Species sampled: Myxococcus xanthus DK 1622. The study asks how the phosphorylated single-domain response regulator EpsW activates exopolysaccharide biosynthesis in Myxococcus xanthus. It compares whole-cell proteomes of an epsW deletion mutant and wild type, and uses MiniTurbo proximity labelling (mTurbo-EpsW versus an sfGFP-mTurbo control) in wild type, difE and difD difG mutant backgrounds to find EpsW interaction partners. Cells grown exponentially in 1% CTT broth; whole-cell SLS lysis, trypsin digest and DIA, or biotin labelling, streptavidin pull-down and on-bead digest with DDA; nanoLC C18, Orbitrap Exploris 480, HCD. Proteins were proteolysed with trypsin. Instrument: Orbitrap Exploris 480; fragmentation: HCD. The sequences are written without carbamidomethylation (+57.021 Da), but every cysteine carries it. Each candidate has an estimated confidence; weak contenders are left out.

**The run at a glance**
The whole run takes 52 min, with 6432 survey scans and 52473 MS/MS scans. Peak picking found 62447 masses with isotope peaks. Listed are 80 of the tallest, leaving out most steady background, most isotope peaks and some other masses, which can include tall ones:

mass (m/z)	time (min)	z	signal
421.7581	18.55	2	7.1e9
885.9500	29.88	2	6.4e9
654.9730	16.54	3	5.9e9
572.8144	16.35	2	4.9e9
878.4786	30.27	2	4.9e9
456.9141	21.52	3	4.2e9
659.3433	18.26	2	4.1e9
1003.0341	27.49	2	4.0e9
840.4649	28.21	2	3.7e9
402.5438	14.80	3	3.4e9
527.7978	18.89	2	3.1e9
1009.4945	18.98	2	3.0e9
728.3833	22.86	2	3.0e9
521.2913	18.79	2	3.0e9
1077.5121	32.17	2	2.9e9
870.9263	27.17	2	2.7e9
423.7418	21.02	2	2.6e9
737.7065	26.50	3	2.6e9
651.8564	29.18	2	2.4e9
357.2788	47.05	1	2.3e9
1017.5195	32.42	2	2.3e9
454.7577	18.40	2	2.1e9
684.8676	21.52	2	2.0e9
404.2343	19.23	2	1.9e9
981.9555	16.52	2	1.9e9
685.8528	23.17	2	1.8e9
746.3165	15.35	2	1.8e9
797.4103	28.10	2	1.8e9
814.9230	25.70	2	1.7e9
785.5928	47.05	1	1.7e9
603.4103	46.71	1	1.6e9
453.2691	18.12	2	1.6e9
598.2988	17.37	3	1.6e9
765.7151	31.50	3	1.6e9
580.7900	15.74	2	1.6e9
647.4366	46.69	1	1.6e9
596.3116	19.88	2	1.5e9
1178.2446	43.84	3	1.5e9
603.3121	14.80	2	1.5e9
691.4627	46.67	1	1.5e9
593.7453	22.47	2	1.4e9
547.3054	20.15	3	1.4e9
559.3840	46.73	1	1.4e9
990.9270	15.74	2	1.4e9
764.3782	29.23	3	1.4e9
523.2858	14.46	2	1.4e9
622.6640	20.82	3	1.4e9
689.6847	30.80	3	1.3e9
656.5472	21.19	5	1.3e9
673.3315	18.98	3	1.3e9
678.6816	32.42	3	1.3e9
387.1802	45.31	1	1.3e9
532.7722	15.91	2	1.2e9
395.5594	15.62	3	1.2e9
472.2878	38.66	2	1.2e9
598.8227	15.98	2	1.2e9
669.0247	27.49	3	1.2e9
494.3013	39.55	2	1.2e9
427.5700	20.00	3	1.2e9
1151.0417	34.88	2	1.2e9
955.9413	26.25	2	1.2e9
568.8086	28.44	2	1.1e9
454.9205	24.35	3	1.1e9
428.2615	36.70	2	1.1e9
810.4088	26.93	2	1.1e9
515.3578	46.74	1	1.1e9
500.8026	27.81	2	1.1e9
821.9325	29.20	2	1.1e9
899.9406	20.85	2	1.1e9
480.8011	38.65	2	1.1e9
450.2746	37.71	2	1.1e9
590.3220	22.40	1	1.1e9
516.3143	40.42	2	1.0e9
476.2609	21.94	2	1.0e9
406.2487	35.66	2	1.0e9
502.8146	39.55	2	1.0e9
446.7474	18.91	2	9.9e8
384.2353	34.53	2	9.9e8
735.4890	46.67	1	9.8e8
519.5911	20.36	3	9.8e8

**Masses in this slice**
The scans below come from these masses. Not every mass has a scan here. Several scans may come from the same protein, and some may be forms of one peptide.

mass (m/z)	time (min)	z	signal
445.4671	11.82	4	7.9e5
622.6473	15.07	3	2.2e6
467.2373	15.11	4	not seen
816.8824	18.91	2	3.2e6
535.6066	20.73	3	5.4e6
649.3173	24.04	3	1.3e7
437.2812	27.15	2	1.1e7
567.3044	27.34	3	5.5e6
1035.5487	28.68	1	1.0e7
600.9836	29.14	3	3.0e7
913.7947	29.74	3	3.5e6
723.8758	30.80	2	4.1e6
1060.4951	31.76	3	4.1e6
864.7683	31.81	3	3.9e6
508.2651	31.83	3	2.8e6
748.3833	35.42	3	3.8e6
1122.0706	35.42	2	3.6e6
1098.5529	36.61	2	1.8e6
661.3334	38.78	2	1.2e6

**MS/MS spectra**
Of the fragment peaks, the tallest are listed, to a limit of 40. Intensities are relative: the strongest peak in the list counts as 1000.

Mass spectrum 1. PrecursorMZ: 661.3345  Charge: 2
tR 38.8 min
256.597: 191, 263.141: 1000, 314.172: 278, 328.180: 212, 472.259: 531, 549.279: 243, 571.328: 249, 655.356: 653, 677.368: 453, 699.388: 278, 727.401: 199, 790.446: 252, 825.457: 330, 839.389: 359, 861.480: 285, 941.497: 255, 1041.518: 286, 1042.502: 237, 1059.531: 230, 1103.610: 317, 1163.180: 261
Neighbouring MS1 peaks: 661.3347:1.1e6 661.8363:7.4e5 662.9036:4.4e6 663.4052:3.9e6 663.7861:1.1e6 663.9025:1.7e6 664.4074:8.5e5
Possible identities: {"VMIQVQSSWFP": "90%"}
Source protein: Hydrolase, CocE/NonD family (MXAN_3810, Q1D5T1)
Fragment matches: y2 = 263.141 | b4 = 472.259 | b5 = 571.328 | b6 = 699.388 | b9-18 = 1041.518 | b9-17 = 1042.502 | b9 = 1059.531

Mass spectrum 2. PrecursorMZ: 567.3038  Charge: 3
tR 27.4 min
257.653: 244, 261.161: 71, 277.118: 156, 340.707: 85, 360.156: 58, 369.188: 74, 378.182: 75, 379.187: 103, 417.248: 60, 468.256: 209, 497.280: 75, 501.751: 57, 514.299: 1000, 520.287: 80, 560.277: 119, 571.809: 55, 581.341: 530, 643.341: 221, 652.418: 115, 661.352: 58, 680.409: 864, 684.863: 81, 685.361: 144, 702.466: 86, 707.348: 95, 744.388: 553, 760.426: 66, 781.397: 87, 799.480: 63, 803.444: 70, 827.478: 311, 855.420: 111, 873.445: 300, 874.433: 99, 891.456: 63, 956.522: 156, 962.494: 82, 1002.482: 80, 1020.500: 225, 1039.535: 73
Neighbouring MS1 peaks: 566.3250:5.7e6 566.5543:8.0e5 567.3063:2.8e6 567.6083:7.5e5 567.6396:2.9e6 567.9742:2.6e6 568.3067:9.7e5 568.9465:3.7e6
Possible identities: {"RPDVLVFETEPLER": "99%"}
Source protein: Hydrolase, CocE/NonD family (MXAN_3810, Q1D5T1)
Fragment matches: y4^2 = 257.653 | int. FE = 277.118 | b6^2 = 340.707 | b3 = 369.188 | y3 = 417.248 | b4 = 468.256 | y8-18^2 = 501.751 | y4 = 514.299 | b9-18^2 = 520.287 | b5 = 581.341 | y5 = 643.341 | a6 = 652.418 | b6 = 680.409 | y6 = 744.388 | a7 = 799.480 | b7 = 827.478 | y7-18 = 855.420 | b8 = 956.522 | y8-18 = 1002.482 | y8 = 1020.500

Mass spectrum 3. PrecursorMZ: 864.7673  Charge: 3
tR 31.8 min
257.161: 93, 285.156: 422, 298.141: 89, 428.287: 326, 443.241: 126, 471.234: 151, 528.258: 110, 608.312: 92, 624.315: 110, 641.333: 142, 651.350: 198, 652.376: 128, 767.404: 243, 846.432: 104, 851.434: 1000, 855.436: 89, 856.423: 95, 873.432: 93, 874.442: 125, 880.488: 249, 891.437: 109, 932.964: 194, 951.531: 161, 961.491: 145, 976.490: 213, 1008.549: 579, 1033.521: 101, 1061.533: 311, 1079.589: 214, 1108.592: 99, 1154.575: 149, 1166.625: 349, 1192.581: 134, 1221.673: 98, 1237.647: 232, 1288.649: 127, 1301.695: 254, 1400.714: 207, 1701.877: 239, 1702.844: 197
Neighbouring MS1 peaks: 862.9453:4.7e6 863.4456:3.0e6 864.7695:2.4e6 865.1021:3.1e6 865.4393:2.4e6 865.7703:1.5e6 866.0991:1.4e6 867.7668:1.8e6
Possible identities: {"VGQWGISYPGFYASAGAIDSHPALK": "99%"}
Source protein: Hydrolase, CocE/NonD family (MXAN_3810, Q1D5T1)
Fragment matches: a3 = 257.161 | b3 = 285.156 | y4 = 428.287 | a4 = 443.241 | b4 = 471.234 | b5 = 528.258 | b6-17 = 624.315 | b6 = 641.333 | y6 = 652.376 | y7 = 767.404 | y17^2 = 851.434 | b8-18 = 873.432 | y8 = 880.488 | b8 = 891.437 | y18^2 = 932.964 | y9 = 951.531 | y19^2 = 976.490 | y10 = 1008.549 | y21^2 = 1061.533 | y11 = 1079.589 | y22^2 = 1154.575 | y12 = 1166.625 | b11 = 1192.581 | y13 = 1237.647 | y14 = 1400.714 | y17 = 1701.877

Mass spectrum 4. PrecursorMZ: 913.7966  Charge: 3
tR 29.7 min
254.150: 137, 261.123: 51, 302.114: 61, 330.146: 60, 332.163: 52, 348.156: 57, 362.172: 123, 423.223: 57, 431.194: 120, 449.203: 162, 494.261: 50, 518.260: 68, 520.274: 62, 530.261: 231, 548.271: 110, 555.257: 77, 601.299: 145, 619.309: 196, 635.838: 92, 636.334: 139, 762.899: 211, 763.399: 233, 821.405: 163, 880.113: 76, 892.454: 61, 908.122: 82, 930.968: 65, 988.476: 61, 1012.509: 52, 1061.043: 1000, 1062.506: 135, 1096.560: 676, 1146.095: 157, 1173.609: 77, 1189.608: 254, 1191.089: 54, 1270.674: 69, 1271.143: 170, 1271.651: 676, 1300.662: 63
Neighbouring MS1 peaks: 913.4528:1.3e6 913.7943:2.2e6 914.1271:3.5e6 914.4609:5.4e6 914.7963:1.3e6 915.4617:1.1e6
Possible identities: {"TPYSVAPYGVDRYPPALAPTEAFEK": "99%"}
Source protein: Hydrolase, CocE/NonD family (MXAN_3810, Q1D5T1)
Fragment matches: int. PY = 261.123 | int. PYS-18 = 330.146 | int. APY = 332.163 | int. PYS = 348.156 | b3 = 362.172 | y3 = 423.223 | b4-18 = 431.194 | b4 = 449.203 | y4 = 494.261 | int. PYSVA = 518.260 | a5 = 520.274 | b5-18 = 530.261 | b5 = 548.271 | b6-18 = 601.299 | b6 = 619.309 | y12^2 = 635.838 | y12^2+i = 636.334 | y7 = 821.405 | y24^3 = 880.113 | y8 = 892.454 | parent-17^3 = 908.122 | y17^2 = 930.968 | y18^2 = 1012.509 | y19^2 = 1061.043 | y20^2 = 1096.560 | y21^2 = 1146.095 | y11 = 1173.609 | y22^2 = 1189.608 | y12 = 1270.674 | y23^2 = 1271.143

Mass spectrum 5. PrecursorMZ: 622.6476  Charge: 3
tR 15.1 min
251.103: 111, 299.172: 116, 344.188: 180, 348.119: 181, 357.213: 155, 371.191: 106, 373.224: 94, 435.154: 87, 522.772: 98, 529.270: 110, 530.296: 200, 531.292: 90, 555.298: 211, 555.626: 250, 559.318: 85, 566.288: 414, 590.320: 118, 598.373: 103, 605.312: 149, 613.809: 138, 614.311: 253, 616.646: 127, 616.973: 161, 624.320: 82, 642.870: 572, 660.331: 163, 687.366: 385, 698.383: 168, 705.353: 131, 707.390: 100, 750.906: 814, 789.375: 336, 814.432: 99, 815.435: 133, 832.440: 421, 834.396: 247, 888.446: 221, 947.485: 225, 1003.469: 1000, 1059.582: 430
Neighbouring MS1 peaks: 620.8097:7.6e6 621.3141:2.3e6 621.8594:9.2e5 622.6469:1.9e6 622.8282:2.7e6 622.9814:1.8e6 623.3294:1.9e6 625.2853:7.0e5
Possible identities: {"DSYSEPKPFKPNEVTK": "90%"}
Source protein: Hydrolase, CocE/NonD family (MXAN_3810, Q1D5T1)
Fragment matches: int. SY = 251.103 | y6^2 = 344.188 | b3-18 = 348.119 | int. KPF = 373.224 | b4-18 = 435.154 | y9^2 = 530.296 | y14^3 = 555.298 | y5 = 590.320 | int. PKPFK = 598.373 | parent-18^3 = 616.646 | parent-17^3 = 616.973 | y11^2 = 642.870 | y6 = 687.366 | y12-18^2 = 698.383 | y12^2 = 707.390 | y13^2 = 750.906 | y14^2 = 832.440 | y9 = 1059.582
Likely interfering peptide: LKDVEEELNR (2+), giving b3 = 357.213 | y4 = 531.292 | y5 = 660.331 | y6 = 789.375 | y7 = 888.446 | y8 = 1003.469

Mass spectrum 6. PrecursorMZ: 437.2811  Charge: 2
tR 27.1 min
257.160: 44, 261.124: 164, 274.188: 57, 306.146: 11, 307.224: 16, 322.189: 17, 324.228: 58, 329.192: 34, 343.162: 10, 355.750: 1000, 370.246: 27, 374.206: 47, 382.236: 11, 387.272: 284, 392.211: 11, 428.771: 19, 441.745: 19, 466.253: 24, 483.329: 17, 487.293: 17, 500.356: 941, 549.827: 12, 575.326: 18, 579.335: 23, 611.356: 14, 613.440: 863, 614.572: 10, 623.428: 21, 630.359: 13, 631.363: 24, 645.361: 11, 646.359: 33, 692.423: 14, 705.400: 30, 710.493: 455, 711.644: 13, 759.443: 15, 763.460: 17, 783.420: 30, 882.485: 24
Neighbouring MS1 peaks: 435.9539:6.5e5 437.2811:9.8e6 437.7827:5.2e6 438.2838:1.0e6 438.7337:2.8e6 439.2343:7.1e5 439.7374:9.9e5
Possible identities: {"YPIILVR": "99%"}
Source protein: Hydrolase, CocE/NonD family (MXAN_3810, Q1D5T1)
Fragment matches: y2-17 = 257.160 | b2 = 261.124 | y2 = 274.188 | y5^2 = 307.224 | int. PII = 324.228 | y6^2 = 355.750 | y3-17 = 370.246 | b3 = 374.206 | y3 = 387.272 | parent-17^2 = 428.771 | y4-17 = 483.329 | b4 = 487.293 | y4 = 500.356 | y5 = 613.440 | y6 = 710.493

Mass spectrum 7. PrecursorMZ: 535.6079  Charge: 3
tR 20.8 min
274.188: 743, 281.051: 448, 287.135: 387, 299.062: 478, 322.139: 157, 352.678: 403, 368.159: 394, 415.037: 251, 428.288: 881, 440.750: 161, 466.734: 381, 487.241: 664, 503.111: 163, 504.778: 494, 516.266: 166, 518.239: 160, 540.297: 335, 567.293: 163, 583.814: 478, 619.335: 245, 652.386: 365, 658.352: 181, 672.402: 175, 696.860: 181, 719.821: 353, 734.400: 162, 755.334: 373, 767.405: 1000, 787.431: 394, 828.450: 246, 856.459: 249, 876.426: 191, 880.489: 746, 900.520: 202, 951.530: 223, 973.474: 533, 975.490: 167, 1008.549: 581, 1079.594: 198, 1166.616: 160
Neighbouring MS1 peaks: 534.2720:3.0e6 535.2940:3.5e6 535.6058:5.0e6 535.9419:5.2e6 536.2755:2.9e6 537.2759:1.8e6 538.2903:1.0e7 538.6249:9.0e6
Relative to scan 3, this peptide measures about 987.48 Da lighter. Recurring here: scan 3's y4, y6, y7, y8, y9, y10, y11 and y12.
Possible identities: {"GFYASAGAIDSHPALK": "99%"}
Source protein: Hydrolase, CocE/NonD family (MXAN_3810, Q1D5T1)
Fragment matches: int. ASAG = 287.135 | int. YAS = 322.139 | b3 = 368.159 | y4 = 428.288 | y8^2 = 440.750 | y10^2 = 504.778 | y11^2 = 540.297 | y12^2 = 583.814 | y13^2 = 619.335 | y6 = 652.386 | y7 = 767.405 | y8 = 880.489 | y9 = 951.530 | y10 = 1008.549 | y11 = 1079.594 | y12 = 1166.616

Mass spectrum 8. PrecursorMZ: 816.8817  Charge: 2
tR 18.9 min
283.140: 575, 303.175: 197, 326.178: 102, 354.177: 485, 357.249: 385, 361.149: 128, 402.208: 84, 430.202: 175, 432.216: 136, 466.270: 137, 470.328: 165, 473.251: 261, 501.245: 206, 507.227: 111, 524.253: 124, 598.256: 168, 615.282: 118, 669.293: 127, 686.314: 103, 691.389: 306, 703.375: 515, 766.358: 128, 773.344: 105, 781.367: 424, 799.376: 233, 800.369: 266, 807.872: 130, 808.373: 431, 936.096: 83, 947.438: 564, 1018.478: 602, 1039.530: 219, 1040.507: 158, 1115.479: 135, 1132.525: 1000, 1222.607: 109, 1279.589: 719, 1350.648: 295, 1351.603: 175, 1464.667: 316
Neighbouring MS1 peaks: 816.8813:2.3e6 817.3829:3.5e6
Possible identities: {"APNAFNAEDGTLEQR": "99%"}
Source protein: Lipoprotein (MXAN_7113, Q1CWJ7)
Fragment matches: b3 = 283.140 | y2 = 303.175 | b4 = 354.177 | y3 = 432.216 | a5 = 473.251 | b5 = 501.245 | b6-17 = 598.256 | b6 = 615.282 | b7-17 = 669.293 | b7 = 686.314 | y6 = 703.375 | y14^2 = 781.367 | parent-18^2 = 807.872 | parent-17^2 = 808.373 | y8 = 947.438 | y9 = 1018.478 | y10-17 = 1115.479 | y10 = 1132.525 | y11 = 1279.589 | y12 = 1350.648 | y13 = 1464.667

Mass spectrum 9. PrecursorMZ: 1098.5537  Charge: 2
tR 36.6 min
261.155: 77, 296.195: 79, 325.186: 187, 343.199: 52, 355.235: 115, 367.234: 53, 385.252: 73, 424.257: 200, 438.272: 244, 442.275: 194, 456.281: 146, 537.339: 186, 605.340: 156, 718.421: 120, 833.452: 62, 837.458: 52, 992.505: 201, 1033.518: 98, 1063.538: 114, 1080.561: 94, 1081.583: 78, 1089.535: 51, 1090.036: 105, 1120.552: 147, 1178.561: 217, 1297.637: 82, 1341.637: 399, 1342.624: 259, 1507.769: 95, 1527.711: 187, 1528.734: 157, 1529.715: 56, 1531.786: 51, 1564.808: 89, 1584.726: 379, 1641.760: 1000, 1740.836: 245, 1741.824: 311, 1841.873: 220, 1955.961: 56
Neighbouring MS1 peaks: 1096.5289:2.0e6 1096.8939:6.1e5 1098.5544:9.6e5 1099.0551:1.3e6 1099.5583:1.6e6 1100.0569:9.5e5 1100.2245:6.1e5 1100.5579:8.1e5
Possible identities: {"AAVLTVGGWYDTEDLYGPLR": "99%"}
Source protein: Hydrolase, CocE/NonD family (MXAN_3810, Q1D5T1)
Fragment matches: b4 = 355.235 | y3 = 385.252 | b5-18 = 438.272 | y4 = 442.275 | b5 = 456.281 | b6-18 = 537.339 | y5 = 605.340 | y6 = 718.421 | y7 = 833.452 | b9-18 = 837.458 | y9 = 1063.538 | parent-18^2 = 1089.535 | parent-17^2 = 1090.036 | y10 = 1178.561 | y11 = 1341.637 | y12 = 1527.711 | y13 = 1584.726 | y14 = 1641.760 | y15 = 1740.836 | y16 = 1841.873

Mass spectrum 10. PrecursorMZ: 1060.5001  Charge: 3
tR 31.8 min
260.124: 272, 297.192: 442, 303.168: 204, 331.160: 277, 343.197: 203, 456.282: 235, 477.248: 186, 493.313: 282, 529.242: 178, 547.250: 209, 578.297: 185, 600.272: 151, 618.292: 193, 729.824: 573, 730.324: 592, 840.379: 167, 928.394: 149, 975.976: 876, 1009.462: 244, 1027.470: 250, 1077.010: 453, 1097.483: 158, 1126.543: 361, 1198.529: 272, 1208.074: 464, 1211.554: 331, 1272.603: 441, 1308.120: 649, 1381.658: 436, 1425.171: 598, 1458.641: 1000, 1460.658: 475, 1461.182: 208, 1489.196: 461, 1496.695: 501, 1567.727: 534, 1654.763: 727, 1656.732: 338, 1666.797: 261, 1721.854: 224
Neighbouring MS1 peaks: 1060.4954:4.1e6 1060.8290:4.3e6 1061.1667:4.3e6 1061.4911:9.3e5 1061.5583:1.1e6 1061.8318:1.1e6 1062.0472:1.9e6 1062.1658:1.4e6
Possible identities: {"TTGASFAEYVSDPAKPVPYTQEMMTGWSK": "90%"}
Source protein: Hydrolase, CocE/NonD family (MXAN_3810, Q1D5T1)
Fragment matches: b3 = 260.124 | int. PAK = 297.192 | a4 = 303.168 | b4 = 331.160 | y4 = 477.248 | int. PAKPV = 493.313 | b6-18 = 547.250 | y5 = 578.297 | b7-18 = 618.292 | y12^2 = 729.824 | y12^2+i = 730.324 | y7 = 840.379 | b9 = 928.394 | y17^2 = 975.976 | b10-18 = 1009.462 | b10 = 1027.470 | y19^2 = 1077.010 | y9 = 1097.483 | y20^2 = 1126.543 | y10 = 1198.529 | y21^2 = 1208.074 | y22^2 = 1272.603 | y23^2 = 1308.120 | y24^2 = 1381.658 | y25^2 = 1425.171 | y12 = 1458.641 | y26^2 = 1460.658 | y27^2 = 1489.196 | y14 = 1654.763 | b17 = 1721.854

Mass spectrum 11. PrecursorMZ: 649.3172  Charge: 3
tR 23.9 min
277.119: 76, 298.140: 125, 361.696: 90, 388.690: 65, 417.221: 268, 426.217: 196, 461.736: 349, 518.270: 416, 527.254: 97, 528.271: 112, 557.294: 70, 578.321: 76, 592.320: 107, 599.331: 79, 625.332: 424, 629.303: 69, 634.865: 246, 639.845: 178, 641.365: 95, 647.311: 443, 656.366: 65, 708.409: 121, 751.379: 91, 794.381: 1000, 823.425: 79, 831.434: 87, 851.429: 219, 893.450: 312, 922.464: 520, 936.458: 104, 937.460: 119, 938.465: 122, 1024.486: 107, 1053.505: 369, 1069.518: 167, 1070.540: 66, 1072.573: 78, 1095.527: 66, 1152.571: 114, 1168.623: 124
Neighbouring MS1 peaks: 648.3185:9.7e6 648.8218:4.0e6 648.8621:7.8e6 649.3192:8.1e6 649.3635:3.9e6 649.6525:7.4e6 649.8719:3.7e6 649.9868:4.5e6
Possible identities: {"GGAKPDVPEAMVFETGANR": "99%"}
Source protein: Hydrolase, CocE/NonD family (MXAN_3810, Q1D5T1)
Fragment matches: int. FE = 277.119 | int. PEA = 298.140 | b8^2 = 361.696 | y7-18^2 = 388.690 | y4 = 417.221 | b9^2 = 426.217 | b10^2 = 461.736 | y5 = 518.270 | b11^2 = 527.254 | b7 = 625.332 | y6-18 = 629.303 | y6 = 647.311 | y7 = 794.381 | b9 = 851.429 | y8 = 893.450 | b10 = 922.464 | y18-17^2 = 936.458 | y9 = 1024.486 | b11 = 1053.505 | y10 = 1095.527 | b12 = 1152.571

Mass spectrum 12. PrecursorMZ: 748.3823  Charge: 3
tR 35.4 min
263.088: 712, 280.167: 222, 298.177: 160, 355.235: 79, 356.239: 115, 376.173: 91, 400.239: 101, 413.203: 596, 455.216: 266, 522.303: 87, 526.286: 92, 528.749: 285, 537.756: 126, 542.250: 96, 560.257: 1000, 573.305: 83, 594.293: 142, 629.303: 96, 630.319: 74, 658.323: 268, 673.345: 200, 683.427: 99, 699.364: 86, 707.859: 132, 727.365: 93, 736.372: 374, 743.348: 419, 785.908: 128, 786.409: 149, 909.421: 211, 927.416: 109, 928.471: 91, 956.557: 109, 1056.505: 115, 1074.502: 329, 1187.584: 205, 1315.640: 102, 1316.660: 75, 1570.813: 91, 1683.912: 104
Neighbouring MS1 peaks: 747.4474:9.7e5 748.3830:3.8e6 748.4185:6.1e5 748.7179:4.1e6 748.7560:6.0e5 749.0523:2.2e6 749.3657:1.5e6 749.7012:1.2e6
Possible identities: {"VYHSAANPSFIQVGVLPSLDE": "99%"}
Source protein: Hydrolase, CocE/NonD family (MXAN_3810, Q1D5T1)
Fragment matches: y2 = 263.088 | int. LPS-18 = 280.167 | int. LPS = 298.177 | y3 = 376.173 | int. PSLD = 413.203 | b9-18^2 = 455.216 | b10-18^2 = 528.749 | b10^2 = 537.756 | y5-18 = 542.250 | y5 = 560.257 | int. PSFIQ = 573.305 | b11^2 = 594.293 | b6 = 629.303 | b12^2 = 658.323 | y6 = 673.345 | b13^2 = 707.859 | b14-18^2 = 727.365 | b14^2 = 736.372 | b7 = 743.348 | b15^2 = 785.908 | b15^2+i = 786.409 | b9-18 = 909.421 | b9 = 927.416 | b10-18 = 1056.505 | b10 = 1074.502 | b11 = 1187.584 | b12 = 1315.640 | b15 = 1570.813 | b16 = 1683.912

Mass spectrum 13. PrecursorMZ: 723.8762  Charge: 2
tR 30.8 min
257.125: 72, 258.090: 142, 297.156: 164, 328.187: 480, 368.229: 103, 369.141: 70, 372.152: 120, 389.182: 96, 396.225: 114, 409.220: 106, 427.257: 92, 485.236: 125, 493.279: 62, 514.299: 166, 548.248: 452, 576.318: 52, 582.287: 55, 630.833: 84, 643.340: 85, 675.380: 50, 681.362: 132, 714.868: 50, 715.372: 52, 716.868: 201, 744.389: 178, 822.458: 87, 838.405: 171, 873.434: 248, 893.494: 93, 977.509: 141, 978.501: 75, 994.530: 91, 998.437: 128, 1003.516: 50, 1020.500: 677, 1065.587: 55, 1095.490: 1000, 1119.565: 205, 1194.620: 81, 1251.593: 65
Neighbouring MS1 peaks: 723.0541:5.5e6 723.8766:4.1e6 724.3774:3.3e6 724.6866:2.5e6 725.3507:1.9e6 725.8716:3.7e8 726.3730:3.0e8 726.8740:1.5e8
Against scan 2, the neutral mass is about 253.15 Da lighter. Shared peaks include that scan's y4, y5, y6 and y8. Moved by the same mass: scan 2's b5 to 328.187 (b3 here), b6 to 427.257 (b4 here).
Possible identities: {"DVLVFETEPLER": "99%"}
Source protein: Hydrolase, CocE/NonD family (MXAN_3810, Q1D5T1)
Fragment matches: b3 = 328.187 | b4 = 427.257 | y4 = 514.299 | y5 = 643.340 | parent-18^2 = 714.868 | parent-17^2 = 715.372 | y6 = 744.389 | y7 = 873.434 | y8 = 1020.500 | y9 = 1119.565

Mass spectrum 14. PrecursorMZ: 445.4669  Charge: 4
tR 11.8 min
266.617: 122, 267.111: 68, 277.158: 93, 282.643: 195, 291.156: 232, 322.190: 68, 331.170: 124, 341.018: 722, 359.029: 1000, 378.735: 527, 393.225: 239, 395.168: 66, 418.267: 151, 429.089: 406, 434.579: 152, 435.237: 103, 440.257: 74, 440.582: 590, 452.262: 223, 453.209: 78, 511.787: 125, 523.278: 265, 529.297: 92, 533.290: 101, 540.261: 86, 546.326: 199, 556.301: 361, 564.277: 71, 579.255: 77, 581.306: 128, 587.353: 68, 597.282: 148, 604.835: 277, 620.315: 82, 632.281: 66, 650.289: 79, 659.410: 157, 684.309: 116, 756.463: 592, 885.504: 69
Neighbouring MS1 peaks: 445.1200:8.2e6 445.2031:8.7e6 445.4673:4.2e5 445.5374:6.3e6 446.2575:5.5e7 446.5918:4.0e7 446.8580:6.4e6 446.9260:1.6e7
Possible identities: not identified
Seems to contain ions of: AEHGPSASGM(ox)AFR (3+), giving y2 = 322.190 | y3 = 393.225 | b4 = 395.168 | y4 = 540.261 | b6 = 579.255 | y5 = 597.282 | b7 = 650.289 | y6 = 684.309

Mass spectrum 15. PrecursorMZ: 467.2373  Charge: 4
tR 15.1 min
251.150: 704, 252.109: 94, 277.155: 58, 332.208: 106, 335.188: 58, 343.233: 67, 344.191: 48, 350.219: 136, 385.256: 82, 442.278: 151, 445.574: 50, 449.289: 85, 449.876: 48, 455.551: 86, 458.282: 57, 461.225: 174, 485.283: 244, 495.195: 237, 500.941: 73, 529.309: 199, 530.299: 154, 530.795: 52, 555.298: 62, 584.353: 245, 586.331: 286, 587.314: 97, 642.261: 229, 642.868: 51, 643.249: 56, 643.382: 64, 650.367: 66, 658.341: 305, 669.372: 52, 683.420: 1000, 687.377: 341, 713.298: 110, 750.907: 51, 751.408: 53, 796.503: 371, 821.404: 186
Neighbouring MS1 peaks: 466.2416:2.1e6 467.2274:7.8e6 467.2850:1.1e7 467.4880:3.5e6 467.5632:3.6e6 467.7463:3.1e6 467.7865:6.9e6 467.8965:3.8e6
The same neutral mass as scan 5, in a different charge state and at about the same time. Shared peaks include that scan's y6, y6^2, y9^2, y11^2, y13^2 and y14^3.
Possible identities: {"DSYSEPKPFKPNEVTK": "90%"}
Source protein: Hydrolase, CocE/NonD family (MXAN_3810, Q1D5T1)
Fragment matches: y6-18^2 = 335.188 | y6^2 = 344.191 | y13^3 = 500.941 | y9^2 = 530.299 | y14^3 = 555.298 | y11^2 = 642.868 | y6-18 = 669.372 | y6 = 687.377 | y13^2 = 750.907 | y13^2+i = 751.408
Likely interfering peptide: HLVVPVNR (2+), giving b2 = 251.150 | b3 = 350.219 | b4 = 449.289 | y4 = 485.283 | y5 = 584.353 | y6 = 683.420 | y7 = 796.503

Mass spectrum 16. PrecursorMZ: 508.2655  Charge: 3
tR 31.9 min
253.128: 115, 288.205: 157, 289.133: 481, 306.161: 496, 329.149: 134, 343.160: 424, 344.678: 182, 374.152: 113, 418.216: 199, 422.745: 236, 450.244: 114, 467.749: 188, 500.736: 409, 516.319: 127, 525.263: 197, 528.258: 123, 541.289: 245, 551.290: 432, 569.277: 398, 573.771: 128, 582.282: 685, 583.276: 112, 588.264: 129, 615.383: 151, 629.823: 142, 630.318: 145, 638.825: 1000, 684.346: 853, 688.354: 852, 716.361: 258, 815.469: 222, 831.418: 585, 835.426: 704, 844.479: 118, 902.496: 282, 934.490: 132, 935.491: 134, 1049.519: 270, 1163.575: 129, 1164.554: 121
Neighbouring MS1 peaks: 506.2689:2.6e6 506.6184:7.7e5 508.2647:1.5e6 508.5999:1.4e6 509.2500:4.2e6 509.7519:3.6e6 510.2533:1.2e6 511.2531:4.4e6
Possible identities: {"FVINDVFHTFQR": "99%"}
Source protein: Hydrolase, CocE/NonD family (MXAN_3810, Q1D5T1)
Fragment matches: int. IND = 343.160 | y5^2 = 344.678 | y6^2 = 418.216 | y3 = 450.244 | y7^2 = 467.749 | y8^2 = 525.263 | y4 = 551.290 | y9-17^2 = 573.771 | y9^2 = 582.282 | y10-18^2 = 629.823 | y10-17^2 = 630.318 | y10^2 = 638.825 | b6 = 688.354 | b7 = 835.426 | y7 = 934.490 | y7+i = 935.491 | y8 = 1049.519 | y9 = 1163.575

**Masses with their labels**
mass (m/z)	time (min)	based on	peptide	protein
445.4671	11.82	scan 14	no label	-
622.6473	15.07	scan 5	DSYSEPKPFKPNEVTK	Hydrolase, CocE/NonD family (Q1D5T1)
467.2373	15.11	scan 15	DSYSEPKPFKPNEVTK	Hydrolase, CocE/NonD family (Q1D5T1)
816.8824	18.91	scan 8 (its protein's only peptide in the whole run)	APNAFNAEDGTLEQR	Lipoprotein (Q1CWJ7) (rests on one peptide)
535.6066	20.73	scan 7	GFYASAGAIDSHPALK	Hydrolase, CocE/NonD family (Q1D5T1)
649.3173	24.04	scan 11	GGAKPDVPEAMVFETGANR	Hydrolase, CocE/NonD family (Q1D5T1)
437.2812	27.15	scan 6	YPIILVR	Hydrolase, CocE/NonD family (Q1D5T1)
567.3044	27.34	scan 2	RPDVLVFETEPLER	Hydrolase, CocE/NonD family (Q1D5T1)
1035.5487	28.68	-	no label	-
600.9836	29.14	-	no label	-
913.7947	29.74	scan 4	TPYSVAPYGVDRYPPALAPTEAFEK	Hydrolase, CocE/NonD family (Q1D5T1)
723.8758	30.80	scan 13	DVLVFETEPLER	Hydrolase, CocE/NonD family (Q1D5T1)
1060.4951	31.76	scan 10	TTGASFAEYVSDPAKPVPYTQEMMTGWSK	Hydrolase, CocE/NonD family (Q1D5T1)
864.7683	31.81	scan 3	VGQWGISYPGFYASAGAIDSHPALK	Hydrolase, CocE/NonD family (Q1D5T1)
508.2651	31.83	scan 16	FVINDVFHTFQR	Hydrolase, CocE/NonD family (Q1D5T1)
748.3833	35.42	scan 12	VYHSAANPSFIQVGVLPSLDE	Hydrolase, CocE/NonD family (Q1D5T1)
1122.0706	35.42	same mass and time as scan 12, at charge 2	VYHSAANPSFIQVGVLPSLDE	Hydrolase, CocE/NonD family (Q1D5T1)
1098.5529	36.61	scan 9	AAVLTVGGWYDTEDLYGPLR	Hydrolase, CocE/NonD family (Q1D5T1)
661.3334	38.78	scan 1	VMIQVQSSWFP	Hydrolase, CocE/NonD family (Q1D5T1)

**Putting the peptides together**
- Scans 1, 2, 3, 4, 5, 6, 7, 9, 10, 11, 12, 13, 15 and 16: 13 peptides of Hydrolase, CocE/NonD family (MXAN_3810, Q1D5T1). These scans cover residues 78-109, 169-193, 302-321, 382-400, 432-460, 473-486, 554-569, 572-583, 587-597 and 625-645 of its 645 residues.